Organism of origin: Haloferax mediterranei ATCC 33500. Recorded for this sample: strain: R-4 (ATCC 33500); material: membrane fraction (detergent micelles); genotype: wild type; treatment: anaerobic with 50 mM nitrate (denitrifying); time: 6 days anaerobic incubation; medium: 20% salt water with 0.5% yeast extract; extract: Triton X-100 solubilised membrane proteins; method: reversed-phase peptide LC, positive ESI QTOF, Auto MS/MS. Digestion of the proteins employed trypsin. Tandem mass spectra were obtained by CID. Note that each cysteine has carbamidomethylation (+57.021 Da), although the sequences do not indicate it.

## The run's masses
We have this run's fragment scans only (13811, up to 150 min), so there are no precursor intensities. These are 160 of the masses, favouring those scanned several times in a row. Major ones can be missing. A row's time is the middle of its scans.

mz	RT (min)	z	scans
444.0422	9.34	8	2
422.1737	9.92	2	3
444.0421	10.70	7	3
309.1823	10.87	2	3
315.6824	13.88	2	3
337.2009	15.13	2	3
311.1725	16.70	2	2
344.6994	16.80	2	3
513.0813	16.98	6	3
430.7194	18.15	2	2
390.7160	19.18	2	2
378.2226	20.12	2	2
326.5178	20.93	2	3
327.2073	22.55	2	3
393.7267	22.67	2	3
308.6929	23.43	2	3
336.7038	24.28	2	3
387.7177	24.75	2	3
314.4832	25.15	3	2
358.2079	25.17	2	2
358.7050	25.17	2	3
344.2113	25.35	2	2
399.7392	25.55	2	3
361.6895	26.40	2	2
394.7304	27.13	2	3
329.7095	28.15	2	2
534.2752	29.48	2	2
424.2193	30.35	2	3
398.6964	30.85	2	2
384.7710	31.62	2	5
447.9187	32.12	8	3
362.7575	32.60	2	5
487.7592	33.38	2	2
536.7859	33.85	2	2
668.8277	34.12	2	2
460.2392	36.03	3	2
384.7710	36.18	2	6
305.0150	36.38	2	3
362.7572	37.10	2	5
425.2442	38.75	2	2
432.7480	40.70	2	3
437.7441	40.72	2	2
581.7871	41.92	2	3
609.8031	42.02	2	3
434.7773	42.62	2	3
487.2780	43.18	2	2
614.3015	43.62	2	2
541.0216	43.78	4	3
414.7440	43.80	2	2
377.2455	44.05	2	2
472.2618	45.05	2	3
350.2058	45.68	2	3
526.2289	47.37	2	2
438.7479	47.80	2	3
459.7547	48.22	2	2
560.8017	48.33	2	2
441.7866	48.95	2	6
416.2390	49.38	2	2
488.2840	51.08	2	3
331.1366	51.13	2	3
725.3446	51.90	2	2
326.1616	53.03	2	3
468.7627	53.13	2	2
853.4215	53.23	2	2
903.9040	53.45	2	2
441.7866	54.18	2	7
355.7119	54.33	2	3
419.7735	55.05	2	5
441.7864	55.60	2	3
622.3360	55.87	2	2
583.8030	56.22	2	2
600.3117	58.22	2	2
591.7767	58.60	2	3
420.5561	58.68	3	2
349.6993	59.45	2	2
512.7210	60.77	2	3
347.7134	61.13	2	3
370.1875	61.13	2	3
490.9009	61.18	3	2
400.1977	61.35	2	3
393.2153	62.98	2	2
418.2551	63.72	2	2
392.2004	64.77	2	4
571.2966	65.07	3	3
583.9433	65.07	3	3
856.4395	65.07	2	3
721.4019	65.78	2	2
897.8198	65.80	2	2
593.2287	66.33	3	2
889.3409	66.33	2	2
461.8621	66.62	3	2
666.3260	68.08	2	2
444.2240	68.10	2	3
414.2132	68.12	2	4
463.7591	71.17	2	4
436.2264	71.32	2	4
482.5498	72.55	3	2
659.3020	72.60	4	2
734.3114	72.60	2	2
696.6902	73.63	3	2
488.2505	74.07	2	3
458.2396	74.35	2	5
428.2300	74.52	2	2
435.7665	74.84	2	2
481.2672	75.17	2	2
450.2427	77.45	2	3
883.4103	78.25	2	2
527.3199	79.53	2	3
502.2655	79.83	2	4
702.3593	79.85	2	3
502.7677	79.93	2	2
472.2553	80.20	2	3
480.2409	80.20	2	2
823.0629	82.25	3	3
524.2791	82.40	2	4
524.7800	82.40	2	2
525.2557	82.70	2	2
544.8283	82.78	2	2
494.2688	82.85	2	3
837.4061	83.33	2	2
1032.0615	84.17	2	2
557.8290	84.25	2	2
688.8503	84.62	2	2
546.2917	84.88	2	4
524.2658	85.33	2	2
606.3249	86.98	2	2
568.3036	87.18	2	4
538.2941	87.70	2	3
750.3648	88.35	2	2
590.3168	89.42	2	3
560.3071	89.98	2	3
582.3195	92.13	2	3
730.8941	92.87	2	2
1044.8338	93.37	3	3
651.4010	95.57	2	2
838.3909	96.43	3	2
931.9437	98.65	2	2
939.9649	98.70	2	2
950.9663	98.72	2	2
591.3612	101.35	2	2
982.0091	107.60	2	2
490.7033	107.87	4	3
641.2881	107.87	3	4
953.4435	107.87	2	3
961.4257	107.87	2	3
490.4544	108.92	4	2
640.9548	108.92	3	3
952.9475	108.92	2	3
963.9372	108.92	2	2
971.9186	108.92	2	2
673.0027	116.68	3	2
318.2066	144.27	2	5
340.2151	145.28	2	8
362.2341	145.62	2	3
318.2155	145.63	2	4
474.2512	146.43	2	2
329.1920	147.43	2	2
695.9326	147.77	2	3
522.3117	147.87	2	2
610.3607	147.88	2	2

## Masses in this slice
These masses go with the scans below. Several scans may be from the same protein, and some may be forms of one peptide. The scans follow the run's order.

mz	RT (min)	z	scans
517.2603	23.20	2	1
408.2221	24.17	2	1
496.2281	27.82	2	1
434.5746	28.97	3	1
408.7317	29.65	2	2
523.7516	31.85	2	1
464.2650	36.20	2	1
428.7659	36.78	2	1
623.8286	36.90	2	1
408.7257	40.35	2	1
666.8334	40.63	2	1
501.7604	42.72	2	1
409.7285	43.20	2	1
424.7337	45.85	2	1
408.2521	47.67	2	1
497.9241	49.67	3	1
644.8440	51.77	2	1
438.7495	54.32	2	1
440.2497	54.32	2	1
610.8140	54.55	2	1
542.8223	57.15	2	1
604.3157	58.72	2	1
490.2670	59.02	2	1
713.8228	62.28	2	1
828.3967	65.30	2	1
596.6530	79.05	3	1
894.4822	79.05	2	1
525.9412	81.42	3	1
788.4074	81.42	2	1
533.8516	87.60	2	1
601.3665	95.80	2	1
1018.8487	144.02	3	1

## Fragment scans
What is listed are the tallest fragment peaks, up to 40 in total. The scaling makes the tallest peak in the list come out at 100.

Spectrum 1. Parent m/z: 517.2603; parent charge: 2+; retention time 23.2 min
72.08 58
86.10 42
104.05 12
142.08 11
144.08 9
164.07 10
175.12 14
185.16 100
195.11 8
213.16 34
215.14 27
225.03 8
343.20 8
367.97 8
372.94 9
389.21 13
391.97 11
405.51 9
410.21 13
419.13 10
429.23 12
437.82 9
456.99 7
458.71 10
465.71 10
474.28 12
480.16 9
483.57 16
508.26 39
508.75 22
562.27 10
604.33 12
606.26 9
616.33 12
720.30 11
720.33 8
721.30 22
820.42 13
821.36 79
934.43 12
Explained peaks: y1 175.12, y3 389.21, y6 720.30, y7 821.36, y8 934.43, b2 213.16, b4 429.23, y8-H2O++ 458.71, a2 185.16, precursor-H2O++ 508.26, precursor-NH3++ 508.75, int. LT 215.14, imm(V) 72.08, imm(L/I) 86.10
Proposed sequence: VLTDSEVDR
Chance of being right: 98%

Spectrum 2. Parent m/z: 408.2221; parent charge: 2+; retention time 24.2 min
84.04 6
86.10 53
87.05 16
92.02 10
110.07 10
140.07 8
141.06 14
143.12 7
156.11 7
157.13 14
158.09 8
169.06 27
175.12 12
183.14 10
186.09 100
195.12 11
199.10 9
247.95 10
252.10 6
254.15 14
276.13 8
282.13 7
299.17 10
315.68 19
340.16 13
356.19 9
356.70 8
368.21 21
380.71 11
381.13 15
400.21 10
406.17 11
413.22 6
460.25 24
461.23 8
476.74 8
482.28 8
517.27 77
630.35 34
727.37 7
Explained peaks: y1 175.12, y4 460.25, y5 517.27, y6 630.35, y6++ 315.68, b2 186.09, b3 299.17, b4 356.19, b5 413.22, y7-NH3 727.37, a2 158.09, imm(L/I) 86.10, imm(N) 87.05
Proposed sequence: ANIGGLDR
Chance of being right: 99%

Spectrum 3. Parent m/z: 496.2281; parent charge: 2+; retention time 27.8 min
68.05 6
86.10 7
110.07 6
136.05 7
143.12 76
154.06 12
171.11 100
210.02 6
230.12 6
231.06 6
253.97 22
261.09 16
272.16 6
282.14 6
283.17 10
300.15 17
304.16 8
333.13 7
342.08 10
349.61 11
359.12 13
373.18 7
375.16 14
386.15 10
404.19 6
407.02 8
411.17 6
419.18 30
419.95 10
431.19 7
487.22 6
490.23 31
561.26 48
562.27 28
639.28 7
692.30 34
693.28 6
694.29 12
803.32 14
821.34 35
Explained peaks: y2 304.16, y3 419.18, y4 490.23, y5 561.26, y6 692.30, y7 821.34, y7++ 411.17, b2 171.11, b3 300.15, b4 431.19, y7-H2O 803.32, b3-H2O 282.14, a2 143.12, a3 272.16, precursor-H2O++ 487.22, int. EM 261.09, imm(L/I) 86.10
Proposed sequence: GLEMAADER
Chance of being right: 99%

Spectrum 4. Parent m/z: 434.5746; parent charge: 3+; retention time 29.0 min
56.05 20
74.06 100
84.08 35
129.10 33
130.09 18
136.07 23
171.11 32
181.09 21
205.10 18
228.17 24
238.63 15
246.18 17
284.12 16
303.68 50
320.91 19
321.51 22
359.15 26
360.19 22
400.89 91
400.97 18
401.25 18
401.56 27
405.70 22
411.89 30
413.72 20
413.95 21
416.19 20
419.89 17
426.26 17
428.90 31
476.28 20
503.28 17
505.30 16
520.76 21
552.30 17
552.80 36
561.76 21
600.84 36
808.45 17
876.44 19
Explained peaks: y1++ 74.06, y2 246.18, y4++ 238.63, y8 876.44, y10++ 552.30, y11++ 600.84, y11+++ 400.89, b4 426.26, b8++ 413.72, y1-NH3 130.09, b2-H2O 181.09, b5-H2O 505.30, a2 171.11, precursor-NH3+++ 428.90, imm(K-NH3) 84.08
Proposed sequence: TPVKPMTATEVK
Chance of being right: 99%

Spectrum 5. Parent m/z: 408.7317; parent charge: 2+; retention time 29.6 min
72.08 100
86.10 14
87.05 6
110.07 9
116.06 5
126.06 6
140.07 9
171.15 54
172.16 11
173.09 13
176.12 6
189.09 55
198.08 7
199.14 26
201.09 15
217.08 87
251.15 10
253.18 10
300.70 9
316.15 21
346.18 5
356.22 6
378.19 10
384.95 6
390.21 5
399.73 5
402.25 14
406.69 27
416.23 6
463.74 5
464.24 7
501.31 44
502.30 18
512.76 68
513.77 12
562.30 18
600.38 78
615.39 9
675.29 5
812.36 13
Explained peaks: y3 402.25, y4 501.31, y5 600.38, y5++ 300.70, b2 217.08, b3 316.15, y6-H2O++ 356.22, a2 189.09, precursor-H2O++ 399.73, int. VV-CO 171.15, int. VV 199.14, imm(V) 72.08, imm(L/I) 86.10, imm(N) 87.05
Proposed sequence: SEVVNLR
Chance of being right: 75%
Lower-ranked matches: anything else (prob. 25%)

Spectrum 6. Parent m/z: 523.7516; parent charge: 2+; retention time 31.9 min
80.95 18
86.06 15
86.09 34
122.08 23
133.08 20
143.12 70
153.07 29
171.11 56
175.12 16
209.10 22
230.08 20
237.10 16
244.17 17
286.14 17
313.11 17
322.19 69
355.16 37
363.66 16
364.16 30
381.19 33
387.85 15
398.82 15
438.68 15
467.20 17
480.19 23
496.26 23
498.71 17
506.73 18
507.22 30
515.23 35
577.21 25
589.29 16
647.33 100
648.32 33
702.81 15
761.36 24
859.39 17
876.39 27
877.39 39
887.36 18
Explained peaks: y1 175.12, y2 322.19, y5 647.33, y6 761.36, y6++ 381.19, y7 876.39, b2 171.11, b3 286.14, y7-NH3 859.39, a2 143.12, precursor-NH3++ 515.23, imm(L/I) 86.09
Proposed sequence: GLDNPNNFR
Chance of being right: 95%

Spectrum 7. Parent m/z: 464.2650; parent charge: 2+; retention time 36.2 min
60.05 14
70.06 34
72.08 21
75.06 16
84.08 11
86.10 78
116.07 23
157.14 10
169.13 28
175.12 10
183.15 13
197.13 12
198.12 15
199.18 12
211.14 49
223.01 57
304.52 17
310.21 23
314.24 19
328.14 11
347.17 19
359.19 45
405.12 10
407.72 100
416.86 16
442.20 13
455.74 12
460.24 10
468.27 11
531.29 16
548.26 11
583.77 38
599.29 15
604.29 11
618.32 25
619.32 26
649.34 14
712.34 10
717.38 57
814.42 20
Explained peaks: y1 175.12, y3 347.17, y4 460.24, y5 531.29, y6 618.32, y7 717.38, y7++ 359.19, y8 814.42, y8++ 407.72, b2 211.14, b3 310.21, a2 183.15, imm(P) 70.06, imm(V) 72.08, imm(L/I) 86.10
Proposed sequence: IPVSAIGDR
Chance of being right: 99%

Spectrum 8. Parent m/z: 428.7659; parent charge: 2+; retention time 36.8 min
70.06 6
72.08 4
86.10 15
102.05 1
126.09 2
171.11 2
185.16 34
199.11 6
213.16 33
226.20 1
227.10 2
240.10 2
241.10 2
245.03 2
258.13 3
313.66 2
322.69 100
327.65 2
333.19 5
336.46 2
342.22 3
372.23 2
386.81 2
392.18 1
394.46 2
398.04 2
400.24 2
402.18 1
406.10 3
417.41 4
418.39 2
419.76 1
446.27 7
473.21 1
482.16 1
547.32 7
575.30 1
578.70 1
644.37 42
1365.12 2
Explained peaks: y3 333.19, y4 446.27, y5 547.32, y6 644.37, y6++ 322.69, y7++ 372.23, b2 213.16, a2 185.16, precursor-H2O++ 419.76, int. PT 199.11, imm(P) 70.06, imm(V) 72.08, imm(L/I) 86.10
Proposed sequence: IVPTLASR
Chance of being right: 99%

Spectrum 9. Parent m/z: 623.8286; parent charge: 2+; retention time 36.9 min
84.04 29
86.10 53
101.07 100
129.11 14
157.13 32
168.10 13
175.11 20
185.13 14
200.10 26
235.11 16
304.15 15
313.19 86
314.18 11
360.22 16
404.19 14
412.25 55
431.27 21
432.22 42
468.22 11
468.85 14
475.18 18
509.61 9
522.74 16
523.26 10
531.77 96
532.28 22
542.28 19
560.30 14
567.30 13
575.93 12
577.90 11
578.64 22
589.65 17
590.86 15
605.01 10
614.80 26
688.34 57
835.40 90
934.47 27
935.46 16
Explained peaks: y3 432.22, y5 688.34, y6 835.40, y7 934.47, y8++ 531.77, y9++ 567.30, b2 185.13, b3 313.19, b4 412.25, y8-NH3++ 523.26, int. AQ 200.10, imm(E-H2O) 84.04, imm(L/I) 86.10, imm(Q) 101.07
Proposed sequence: LAQVFQQQER
Chance of being right: 99%

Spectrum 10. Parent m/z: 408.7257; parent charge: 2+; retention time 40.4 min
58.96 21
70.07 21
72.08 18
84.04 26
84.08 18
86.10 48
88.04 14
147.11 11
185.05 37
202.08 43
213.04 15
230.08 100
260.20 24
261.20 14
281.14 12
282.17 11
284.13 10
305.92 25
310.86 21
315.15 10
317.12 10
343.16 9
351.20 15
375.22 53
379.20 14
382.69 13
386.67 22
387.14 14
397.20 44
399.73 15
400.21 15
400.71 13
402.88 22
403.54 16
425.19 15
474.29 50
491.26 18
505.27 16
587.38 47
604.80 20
Explained peaks: y1 147.11, y2 260.20, y3 375.22, y4 474.29, y5 587.38, b2 230.08, b3 343.16, b4-NH3 425.19, a2 202.08, precursor-H2O++ 399.73, precursor-NH3++ 400.21, imm(L/I) 86.10
Proposed sequence: DNLVDLK
Chance of being right: 98%

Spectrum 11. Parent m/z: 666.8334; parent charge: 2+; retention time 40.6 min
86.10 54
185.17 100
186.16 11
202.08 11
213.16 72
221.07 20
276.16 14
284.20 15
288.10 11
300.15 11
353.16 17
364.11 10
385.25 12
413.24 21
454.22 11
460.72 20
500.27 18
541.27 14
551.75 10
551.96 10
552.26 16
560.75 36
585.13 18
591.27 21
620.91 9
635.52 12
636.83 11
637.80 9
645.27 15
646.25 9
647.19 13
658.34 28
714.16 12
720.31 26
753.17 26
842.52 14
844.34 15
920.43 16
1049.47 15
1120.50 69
Explained peaks: y2 276.16, y5 591.27, y6 720.31, y8 920.43, y8++ 460.72, y9 1049.47, y10 1120.50, y10++ 560.75, b2 213.16, b3 284.20, b4 413.24, b5 500.27, y10-H2O++ 551.75, a2 185.17, imm(L/I) 86.10
Proposed sequence: IVAESLEDAETR
Chance of being right: 99%

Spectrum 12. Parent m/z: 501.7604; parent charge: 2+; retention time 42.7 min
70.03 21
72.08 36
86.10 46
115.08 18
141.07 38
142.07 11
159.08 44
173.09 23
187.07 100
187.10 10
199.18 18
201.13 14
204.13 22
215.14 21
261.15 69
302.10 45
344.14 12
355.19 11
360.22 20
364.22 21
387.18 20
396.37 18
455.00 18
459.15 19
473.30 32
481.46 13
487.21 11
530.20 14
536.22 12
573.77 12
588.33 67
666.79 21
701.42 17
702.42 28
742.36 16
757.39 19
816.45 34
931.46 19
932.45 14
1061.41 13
Explained peaks: y3 261.15, y4 360.22, y5 473.30, y6 588.33, y7 701.42, y8 816.45, y9 931.46, b2 187.07, b3 302.10, b7 742.36, y2-NH3 187.10, a2 159.08, imm(V) 72.08, imm(L/I) 86.10
Proposed sequence: ADDLDLVGGK
Chance of being right: 90%

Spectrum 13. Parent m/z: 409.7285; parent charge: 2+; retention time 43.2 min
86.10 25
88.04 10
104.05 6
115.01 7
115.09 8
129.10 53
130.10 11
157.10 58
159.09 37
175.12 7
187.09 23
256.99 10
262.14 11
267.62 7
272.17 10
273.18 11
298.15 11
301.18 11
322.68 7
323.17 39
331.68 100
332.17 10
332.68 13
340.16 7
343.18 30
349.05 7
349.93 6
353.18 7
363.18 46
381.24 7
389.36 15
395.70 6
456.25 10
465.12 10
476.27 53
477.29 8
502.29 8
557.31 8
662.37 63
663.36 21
Explained peaks: y1 175.12, y4 476.27, y5 662.37, y5++ 331.68, b2 157.10, b3 343.18, b4 456.25, b5 557.31, y5-H2O++ 322.68, y5-NH3++ 323.17, a2 129.10, imm(L/I) 86.10, imm(W) 159.09
Proposed sequence: GVWLTSR
Chance of being right: 90%

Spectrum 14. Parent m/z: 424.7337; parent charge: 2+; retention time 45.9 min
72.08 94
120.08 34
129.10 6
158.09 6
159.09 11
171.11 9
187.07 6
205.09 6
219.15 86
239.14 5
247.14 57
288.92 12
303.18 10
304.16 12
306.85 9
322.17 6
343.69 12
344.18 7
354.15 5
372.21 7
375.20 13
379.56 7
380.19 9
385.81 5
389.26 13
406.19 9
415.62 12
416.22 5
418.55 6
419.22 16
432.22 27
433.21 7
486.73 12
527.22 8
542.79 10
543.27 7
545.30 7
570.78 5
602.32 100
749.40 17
Explained peaks: y3 303.18, y4 432.22, y5 545.30, y6 602.32, y7 749.40, y7++ 375.20, b2 247.14, y1-NH3 158.09, a2 219.15, precursor-NH3++ 416.22, imm(V) 72.08, imm(F) 120.08
Proposed sequence: VFGLEAGR
Chance of being right: 99%

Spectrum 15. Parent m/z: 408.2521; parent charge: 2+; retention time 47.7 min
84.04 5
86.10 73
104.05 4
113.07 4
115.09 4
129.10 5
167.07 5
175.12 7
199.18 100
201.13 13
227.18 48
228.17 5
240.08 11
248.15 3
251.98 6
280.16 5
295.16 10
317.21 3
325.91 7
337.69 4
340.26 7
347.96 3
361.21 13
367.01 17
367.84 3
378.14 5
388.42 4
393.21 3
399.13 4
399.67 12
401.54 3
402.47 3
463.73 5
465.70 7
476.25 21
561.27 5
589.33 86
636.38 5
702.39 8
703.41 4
Explained peaks: y1 175.12, y3 361.21, y4 476.25, y5 589.33, b2 227.18, b3 340.26, a2 199.18, imm(L/I) 86.10
Proposed sequence: LILDSVR
Chance of being right: 75%
Lower-ranked matches: anything else (prob. 25%)

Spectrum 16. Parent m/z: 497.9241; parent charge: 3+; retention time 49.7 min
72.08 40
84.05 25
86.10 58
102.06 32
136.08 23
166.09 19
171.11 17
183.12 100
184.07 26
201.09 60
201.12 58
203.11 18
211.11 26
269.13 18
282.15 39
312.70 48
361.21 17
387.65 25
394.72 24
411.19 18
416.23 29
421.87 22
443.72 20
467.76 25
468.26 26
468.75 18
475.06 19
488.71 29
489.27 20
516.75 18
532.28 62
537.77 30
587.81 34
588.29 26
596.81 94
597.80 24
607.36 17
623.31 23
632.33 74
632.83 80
Explained peaks: y5++ 312.70, y7++ 467.76, y8++ 532.28, y9++ 596.81, y10++ 632.33, y5-NH3 607.36, y9-H2O++ 587.81, y9-NH3++ 588.29, b2-H2O 211.11, b3-H2O 282.15, b4-H2O 411.19, a1 102.06, a2 201.12, int. VA 171.11, imm(V) 72.08, imm(E-H2O) 84.05, imm(Y) 136.08
Proposed sequence: EVAEEFYPRPVR
Chance of being right: 90%

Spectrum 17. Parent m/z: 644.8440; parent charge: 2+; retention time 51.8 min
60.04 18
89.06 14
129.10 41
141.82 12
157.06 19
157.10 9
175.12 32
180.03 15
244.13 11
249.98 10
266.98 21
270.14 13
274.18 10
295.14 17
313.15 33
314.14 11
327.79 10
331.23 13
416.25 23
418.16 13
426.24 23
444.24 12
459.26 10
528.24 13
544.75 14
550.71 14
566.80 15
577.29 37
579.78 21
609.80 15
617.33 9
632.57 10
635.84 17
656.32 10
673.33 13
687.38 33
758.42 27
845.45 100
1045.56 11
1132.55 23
Explained peaks: y1 175.12, y2 274.18, y6 687.38, y7 758.42, y8 845.45, y10 1045.56, y11++ 566.80, b2 157.10, b3 244.13, b5 444.24, b4-H2O 313.15, b5-H2O 426.24, a2 129.10, a5 416.25, precursor-H2O++ 635.84, imm(S) 60.04
Proposed sequence: GVSSISANIDAVR
Chance of being right: 99%

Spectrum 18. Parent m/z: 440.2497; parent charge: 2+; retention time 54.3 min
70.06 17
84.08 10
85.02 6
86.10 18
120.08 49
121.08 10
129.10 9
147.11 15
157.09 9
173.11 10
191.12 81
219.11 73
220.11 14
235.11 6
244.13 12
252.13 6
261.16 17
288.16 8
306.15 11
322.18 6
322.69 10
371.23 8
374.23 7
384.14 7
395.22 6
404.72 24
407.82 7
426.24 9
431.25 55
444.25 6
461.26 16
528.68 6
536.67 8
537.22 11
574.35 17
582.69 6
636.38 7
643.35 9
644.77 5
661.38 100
Explained peaks: y1 147.11, y2 261.16, y3 374.23, y5 574.35, y6 661.38, b2 219.11, b3 306.15, y2-NH3 244.13, y4-NH3 444.25, a2 191.12, precursor-H2O++ 431.25, int. FS 235.11, int. SLS 288.16, imm(K-NH3) 84.08, imm(L/I) 86.10, imm(F) 120.08, imm(F) M+1 121.08
Proposed sequence: AFSLSLNK
Chance of being right: 99%

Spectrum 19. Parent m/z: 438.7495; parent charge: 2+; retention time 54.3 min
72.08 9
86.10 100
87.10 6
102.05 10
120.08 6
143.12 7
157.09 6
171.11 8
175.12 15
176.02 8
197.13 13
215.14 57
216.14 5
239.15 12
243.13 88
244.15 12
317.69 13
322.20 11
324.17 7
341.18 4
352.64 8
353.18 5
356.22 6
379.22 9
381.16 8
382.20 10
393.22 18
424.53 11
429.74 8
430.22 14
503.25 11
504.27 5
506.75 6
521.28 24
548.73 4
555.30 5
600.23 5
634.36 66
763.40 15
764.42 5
Explained peaks: y1 175.12, y3 393.22, y4 521.28, y5 634.36, y5++ 317.69, y6 763.40, b2 243.13, b3 356.22, a2 215.14, precursor-H2O++ 429.74, imm(L/I) 86.10, imm(F) 120.08
Proposed sequence: LELQAFR
Chance of being right: 98%

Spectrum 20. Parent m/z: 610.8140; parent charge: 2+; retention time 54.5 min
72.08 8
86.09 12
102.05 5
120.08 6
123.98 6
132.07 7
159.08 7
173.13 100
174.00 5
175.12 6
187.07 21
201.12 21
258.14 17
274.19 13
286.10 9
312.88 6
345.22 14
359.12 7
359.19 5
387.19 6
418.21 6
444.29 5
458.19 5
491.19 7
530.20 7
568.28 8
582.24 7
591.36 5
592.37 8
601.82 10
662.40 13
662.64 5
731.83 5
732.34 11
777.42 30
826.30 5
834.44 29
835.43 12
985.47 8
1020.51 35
Explained peaks: y1 175.12, y2 274.19, y3 345.22, y4 444.29, y5 591.36, y6 662.40, y7 777.42, y8 834.44, y10 1020.51, b2 201.12, b3 258.14, b4 387.19, a2 173.13, a4 359.19, precursor-H2O++ 601.82, int. GE 187.07, int. GEGD 359.12, imm(L/I) 86.09, imm(F) 120.08
Proposed sequence: SIGEGDAFVAVR
Chance of being right: 99%

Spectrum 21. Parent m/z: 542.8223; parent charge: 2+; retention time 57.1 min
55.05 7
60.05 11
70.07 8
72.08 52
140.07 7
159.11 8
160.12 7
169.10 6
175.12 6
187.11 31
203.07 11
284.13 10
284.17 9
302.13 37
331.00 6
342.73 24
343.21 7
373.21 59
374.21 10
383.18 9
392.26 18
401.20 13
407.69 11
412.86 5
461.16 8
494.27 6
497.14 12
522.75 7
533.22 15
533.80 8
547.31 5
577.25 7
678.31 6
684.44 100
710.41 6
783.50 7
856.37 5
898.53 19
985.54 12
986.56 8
Explained peaks: y1 175.12, y6 684.44, y6++ 342.73, y7 783.50, y7++ 392.26, y8 898.53, b2 187.11, b3 302.13, b4 401.20, b7 710.41, b2-H2O 169.10, b3-H2O 284.13, a2 159.11, a4 373.21, imm(P) 70.07, imm(V) 72.08
Proposed sequence: VSDVPVLTVR
Chance of being right: 99%

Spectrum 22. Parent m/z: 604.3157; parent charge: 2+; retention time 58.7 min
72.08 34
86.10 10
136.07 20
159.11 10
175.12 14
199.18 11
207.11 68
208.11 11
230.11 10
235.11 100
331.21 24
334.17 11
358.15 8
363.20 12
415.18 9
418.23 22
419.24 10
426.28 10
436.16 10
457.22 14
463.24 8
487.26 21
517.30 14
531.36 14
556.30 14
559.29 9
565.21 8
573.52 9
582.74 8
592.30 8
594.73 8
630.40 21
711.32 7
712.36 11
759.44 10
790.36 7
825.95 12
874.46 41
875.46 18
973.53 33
Explained peaks: y1 175.12, y3 331.21, y4 418.23, y5 517.30, y6 630.40, y7 759.44, y8 874.46, y9 973.53, b2 235.11, b3 334.17, a2 207.11, imm(V) 72.08, imm(L/I) 86.10
Proposed sequence: AYVDEIVSGVR
Chance of being right: 99%

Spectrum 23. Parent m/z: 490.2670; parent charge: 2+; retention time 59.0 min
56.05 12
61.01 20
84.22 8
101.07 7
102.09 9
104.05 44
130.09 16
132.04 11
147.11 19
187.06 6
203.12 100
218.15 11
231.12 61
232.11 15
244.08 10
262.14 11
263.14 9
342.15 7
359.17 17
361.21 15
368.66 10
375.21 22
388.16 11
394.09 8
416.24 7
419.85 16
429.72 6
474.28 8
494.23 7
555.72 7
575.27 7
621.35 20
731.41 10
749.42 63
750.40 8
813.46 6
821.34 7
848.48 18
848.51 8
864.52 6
Explained peaks: y1 147.11, y2 262.14, y3 361.21, y4 474.28, y5 621.35, y6 749.42, y6++ 375.21, y7 848.48, b2 231.12, b3 359.17, y1-NH3 130.09, y6-H2O 731.41, y7-NH3++ 416.24, b3-NH3 342.15, a2 203.12, imm(Q) 101.07, imm(M) 104.05
Proposed sequence: MVQFLVDK
Chance of being right: 99%

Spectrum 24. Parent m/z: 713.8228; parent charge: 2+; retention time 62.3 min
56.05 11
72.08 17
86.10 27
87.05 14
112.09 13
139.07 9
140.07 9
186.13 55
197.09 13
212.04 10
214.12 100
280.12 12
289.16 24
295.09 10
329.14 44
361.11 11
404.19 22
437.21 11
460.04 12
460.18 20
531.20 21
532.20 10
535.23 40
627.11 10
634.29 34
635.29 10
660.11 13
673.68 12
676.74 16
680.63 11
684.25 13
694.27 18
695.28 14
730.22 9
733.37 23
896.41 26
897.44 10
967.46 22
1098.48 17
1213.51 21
Explained peaks: y2 289.16, y3 404.19, y4 535.23, y5 634.29, y6 733.37, y7 896.41, y8 967.46, y9 1098.48, y10 1213.51, b2 214.12, b3 329.14, b4 460.18, b6 694.27, b2-NH3 197.09, a1 87.05, a2 186.13, imm(V) 72.08
Proposed sequence: NVDMAYVVMDNR
Chance of being right: 99%

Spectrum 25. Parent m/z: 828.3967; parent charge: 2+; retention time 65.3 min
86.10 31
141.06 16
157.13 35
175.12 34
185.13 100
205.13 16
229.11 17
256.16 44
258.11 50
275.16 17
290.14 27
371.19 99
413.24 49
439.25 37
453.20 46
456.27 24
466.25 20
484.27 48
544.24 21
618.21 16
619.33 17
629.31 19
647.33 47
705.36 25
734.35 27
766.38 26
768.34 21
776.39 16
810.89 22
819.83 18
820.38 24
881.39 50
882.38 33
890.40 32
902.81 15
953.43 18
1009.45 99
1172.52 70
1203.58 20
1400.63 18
Explained peaks: y1 175.12, y3 453.20, y6 766.38, y7 881.39, y9 1009.45, y10 1172.52, y12 1400.63, b2 185.13, b3 256.16, b4 371.19, b5 484.27, b6 647.33, b12 1203.58, a2 157.13, imm(L/I) 86.10
Proposed sequence: LAADLYGADAELYDR
Chance of being right: 99%

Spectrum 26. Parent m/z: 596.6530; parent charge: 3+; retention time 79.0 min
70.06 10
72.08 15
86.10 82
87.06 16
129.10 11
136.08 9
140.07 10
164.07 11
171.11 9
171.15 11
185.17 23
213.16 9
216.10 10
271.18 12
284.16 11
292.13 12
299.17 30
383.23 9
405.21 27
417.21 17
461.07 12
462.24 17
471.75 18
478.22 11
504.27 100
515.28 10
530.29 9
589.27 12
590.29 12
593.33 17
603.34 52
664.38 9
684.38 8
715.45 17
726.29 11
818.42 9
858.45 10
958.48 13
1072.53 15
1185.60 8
Explained peaks: y3 405.21, y4 504.27, y5 603.34, b4 299.17, b5 462.24, b6 590.29, b10 958.48, b11 1072.53, b12 1185.60, a4 271.18, int. TN 216.10, imm(P) 70.06, imm(V) 72.08, imm(L/I) 86.10, imm(Y) 136.08
Proposed sequence: AGGLYQGPITNLVVTER
Chance of being right: 90%

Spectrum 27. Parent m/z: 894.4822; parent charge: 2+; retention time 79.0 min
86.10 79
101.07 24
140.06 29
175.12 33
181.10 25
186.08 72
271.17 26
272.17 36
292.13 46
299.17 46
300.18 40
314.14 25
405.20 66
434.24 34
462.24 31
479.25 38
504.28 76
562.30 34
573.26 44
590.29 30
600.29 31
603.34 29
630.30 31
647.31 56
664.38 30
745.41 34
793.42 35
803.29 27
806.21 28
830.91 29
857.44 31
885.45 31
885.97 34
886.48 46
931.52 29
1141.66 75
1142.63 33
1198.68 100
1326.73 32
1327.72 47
Same neutral mass as scan 26, at another charge and at about the same time. Recurring here: scan 26's b4, b5, b6, y3, y4 and y5.
Explained peaks: y1 175.12, y3 405.20, y4 504.28, y5 603.34, y8 931.52, y10 1141.66, y11 1198.68, y12 1326.73, y13++ 745.41, b3 186.08, b4 299.17, b5 462.24, b6 590.29, b7 647.31, b9 857.44, y14-NH3++ 793.42, b6-NH3 573.26, a4 271.17, a5 434.24, precursor-NH3++ 885.97, int. YQ 292.13, imm(L/I) 86.10, precursor-NH3++ M+1 886.48
Proposed sequence: AGGLYQGPITNLVVTER
Chance of being right: 99%

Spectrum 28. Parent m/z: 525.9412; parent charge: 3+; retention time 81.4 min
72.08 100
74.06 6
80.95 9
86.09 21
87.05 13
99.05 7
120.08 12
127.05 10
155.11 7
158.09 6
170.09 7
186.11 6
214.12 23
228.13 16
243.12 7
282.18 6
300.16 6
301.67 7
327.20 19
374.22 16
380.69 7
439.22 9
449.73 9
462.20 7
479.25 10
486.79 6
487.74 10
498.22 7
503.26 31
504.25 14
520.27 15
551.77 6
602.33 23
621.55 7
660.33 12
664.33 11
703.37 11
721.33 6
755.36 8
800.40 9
Explained peaks: y3 374.22, y4 503.26, y5 602.33, y5++ 301.67, y6 703.37, b2 214.12, b3 327.20, b6 660.33, y1-NH3 158.09, y7-NH3 800.40, b4-NH3 439.22, precursor-NH3+++ 520.27, imm(V) 72.08, imm(T) 74.06, imm(L/I) 86.09, imm(F) 120.08
Proposed sequence: VNIEGFVNTVEQAR
Chance of being right: 99%

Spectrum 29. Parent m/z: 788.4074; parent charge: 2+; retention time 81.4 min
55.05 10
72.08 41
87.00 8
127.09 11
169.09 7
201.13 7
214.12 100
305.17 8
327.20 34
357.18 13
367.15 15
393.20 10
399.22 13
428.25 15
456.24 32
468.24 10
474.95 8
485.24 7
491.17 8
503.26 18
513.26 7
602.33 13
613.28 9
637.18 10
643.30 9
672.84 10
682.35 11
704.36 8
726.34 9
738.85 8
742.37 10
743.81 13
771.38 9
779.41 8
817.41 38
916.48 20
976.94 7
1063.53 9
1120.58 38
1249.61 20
The same neutral mass as scan 28, at another charge and at about the same time. Shared peaks include scan 28's b2, b3, y4 and y5.
Explained peaks: y4 503.26, y5 602.33, y7 817.41, y8 916.48, y10 1120.58, y11 1249.61, b2 214.12, b3 327.20, b4 456.24, b5 513.26, y4-H2O 485.24, y12-H2O++ 672.84, b6-NH3 643.30, b7-NH3 742.37, a4 428.25, precursor-H2O++ 779.41, int. NIE 357.18, imm(V) 72.08
Proposed sequence: VNIEGFVNTVEQAR
Chance of being right: 99%

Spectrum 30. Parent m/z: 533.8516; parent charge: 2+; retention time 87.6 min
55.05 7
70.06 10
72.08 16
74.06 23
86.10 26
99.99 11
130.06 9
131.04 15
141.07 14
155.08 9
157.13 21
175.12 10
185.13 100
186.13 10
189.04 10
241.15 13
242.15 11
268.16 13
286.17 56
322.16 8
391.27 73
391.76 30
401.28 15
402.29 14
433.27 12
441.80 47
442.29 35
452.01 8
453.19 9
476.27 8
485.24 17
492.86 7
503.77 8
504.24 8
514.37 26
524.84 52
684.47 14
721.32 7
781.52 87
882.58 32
Explained peaks: y1 175.12, y3 401.28, y4 514.37, y6 684.47, y7 781.52, y7++ 391.27, y8 882.58, y8++ 441.80, b2 185.13, b3 286.17, b3-H2O 268.16, a2 157.13, precursor-H2O++ 524.84, imm(P) 70.06, imm(T) 74.06, imm(L/I) 86.10
Proposed sequence: ALTPGILLLR
Chance of being right: 99%

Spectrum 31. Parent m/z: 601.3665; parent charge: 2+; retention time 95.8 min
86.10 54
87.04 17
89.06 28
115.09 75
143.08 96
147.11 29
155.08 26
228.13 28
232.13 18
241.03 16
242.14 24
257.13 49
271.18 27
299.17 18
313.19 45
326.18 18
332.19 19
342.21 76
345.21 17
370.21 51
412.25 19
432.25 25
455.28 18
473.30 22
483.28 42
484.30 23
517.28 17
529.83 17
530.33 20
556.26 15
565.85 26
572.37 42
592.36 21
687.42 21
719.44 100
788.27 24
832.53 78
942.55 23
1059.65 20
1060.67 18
Explained peaks: y1 147.11, y6 572.37, y7 719.44, y8 832.53, y9++ 473.30, y11 1059.65, y11++ 530.33, y12++ 565.85, b2 143.08, b4 257.13, b5 370.21, b11 942.55, a2 115.09, a5 342.21, precursor-H2O++ 592.36, int. GALA 313.19, imm(L/I) 86.10
Proposed sequence: AAGGLLFGALALK
Chance of being right: 99%

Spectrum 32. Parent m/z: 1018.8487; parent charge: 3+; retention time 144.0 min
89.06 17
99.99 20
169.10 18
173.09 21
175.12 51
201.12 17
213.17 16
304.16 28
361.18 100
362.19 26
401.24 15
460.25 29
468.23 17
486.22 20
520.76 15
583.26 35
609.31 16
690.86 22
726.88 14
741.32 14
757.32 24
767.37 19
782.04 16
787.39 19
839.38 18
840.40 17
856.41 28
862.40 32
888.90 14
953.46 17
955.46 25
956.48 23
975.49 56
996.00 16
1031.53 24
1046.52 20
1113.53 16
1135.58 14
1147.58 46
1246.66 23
Explained peaks: y1 175.12, y2 304.16, y3 361.18, y4 460.25, y7 862.40, y8 975.49, y9 1046.52, y10 1147.58, y11 1246.66, b7 757.32, b8 856.41, b9 955.46, b11 1113.53, b8-NH3 839.38, int. AP 169.10, int. VT 201.12, int. PAVAED 583.26
Proposed sequence: IEEGDNVVVSAPAVAEDLVTAICELVGER
Chance of being right: 90%

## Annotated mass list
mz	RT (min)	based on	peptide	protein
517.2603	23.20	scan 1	VLTDSEVDR	pps1
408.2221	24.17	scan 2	ANIGGLDR	C4-dicarboxylate ABC transporter permease (I3R8T0)
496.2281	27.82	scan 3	GLEMAADER	galE
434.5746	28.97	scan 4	TPVKPMTATEVK	pps1
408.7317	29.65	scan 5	SEVVNLR (uncertain)	C4-dicarboxylate ABC transporter permease (I3R8T0), if the peptide is right
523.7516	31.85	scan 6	GLDNPNNFR	pps1
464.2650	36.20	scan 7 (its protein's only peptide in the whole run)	IPVSAIGDR	amy4 (rests on one peptide)
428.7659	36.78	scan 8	IVPTLASR	C4-dicarboxylate ABC transporter permease (I3R8T0)
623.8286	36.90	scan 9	LAQVFQQQER	Fe3+-hydroxamate ABC transporter substrate-binding protein (I3R6B9)
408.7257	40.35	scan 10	DNLVDLK	korB
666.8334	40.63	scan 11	IVAESLEDAETR	Stress response protein (I3R1M0)
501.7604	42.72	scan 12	ADDLDLVGGK	pps1
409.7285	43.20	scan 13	GVWLTSR	Fe3+-hydroxamate ABC transporter substrate-binding protein (I3R6B9)
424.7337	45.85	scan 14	VFGLEAGR	C4-dicarboxylate ABC transporter permease (I3R8T0)
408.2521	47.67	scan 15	LILDSVR (uncertain)	pps1, if the peptide is right
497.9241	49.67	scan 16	EVAEEFYPRPVR	pps1
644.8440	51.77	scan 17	GVSSISANIDAVR	pps1
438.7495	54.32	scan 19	LELQAFR	pps1
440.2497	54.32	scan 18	AFSLSLNK	C4-dicarboxylate ABC transporter permease (I3R8T0)
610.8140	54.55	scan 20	SIGEGDAFVAVR	pps1
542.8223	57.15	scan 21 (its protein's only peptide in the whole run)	VSDVPVLTVR	uspA (rests on one peptide)
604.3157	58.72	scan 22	AYVDEIVSGVR	pps1
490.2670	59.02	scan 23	MVQFLVDK	pps1
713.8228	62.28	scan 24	NVDMAYVVMDNR	korB
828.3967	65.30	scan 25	LAADLYGADAELYDR	Fe3+-hydroxamate ABC transporter substrate-binding protein (I3R6B9)
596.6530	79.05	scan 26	AGGLYQGPITNLVVTER	Fe3+-hydroxamate ABC transporter substrate-binding protein (I3R6B9)
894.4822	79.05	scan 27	AGGLYQGPITNLVVTER	Fe3+-hydroxamate ABC transporter substrate-binding protein (I3R6B9)
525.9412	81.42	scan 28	VNIEGFVNTVEQAR	galE
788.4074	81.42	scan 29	VNIEGFVNTVEQAR	galE
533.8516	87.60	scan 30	ALTPGILLLR	C4-dicarboxylate ABC transporter permease (I3R8T0)
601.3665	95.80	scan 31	AAGGLLFGALALK	C4-dicarboxylate ABC transporter permease (I3R8T0)
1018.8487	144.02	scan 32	IEEGDNVVVSAPAVAEDLVTAICELVGER	pepB

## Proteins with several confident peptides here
- Scans 1, 4, 6, 12, 16, 17, 19, 20, 22 and 23: 10 peptides of Phosphoenolpyruvate synthase (pps1, I3R2P5). These scans cover residues 11-20, 102-113, 267-275, 457-468, 515-537, 573-588 and 716-736 of its 755 residues. Scan 15 may belong here too.
- Scans 2, 8, 14, 18, 30 and 31: 6 peptides of C4-dicarboxylate ABC transporter permease (HFX_2976, I3R8T0). These scans cover residues 154-161, 221-228, 480-487, 788-795, 803-812 and 912-924 of its 945 residues. Scan 5 may belong here too.
- Scans 3, 28 and 29: 2 peptides of NAD-dependent epimerase/dehydratase family protein (galE, I3R6G8). These scans cover residues 89-102 and 219-227 of its 307 residues.
- Scans 9, 13, 25, 26 and 27: 4 peptides of Fe3+-hydroxamate ABC transporter substrate-binding protein (HFX_2088, I3R6B9). These scans cover residues 97-103, 201-210 and 343-374 of its 385 residues.
- Scans 10 and 24: 2 peptides of 2-oxoacid ferredoxin oxidoreductase (korB, I3R2X2). These scans cover residues 113-124 and 216-222 of its 287 residues.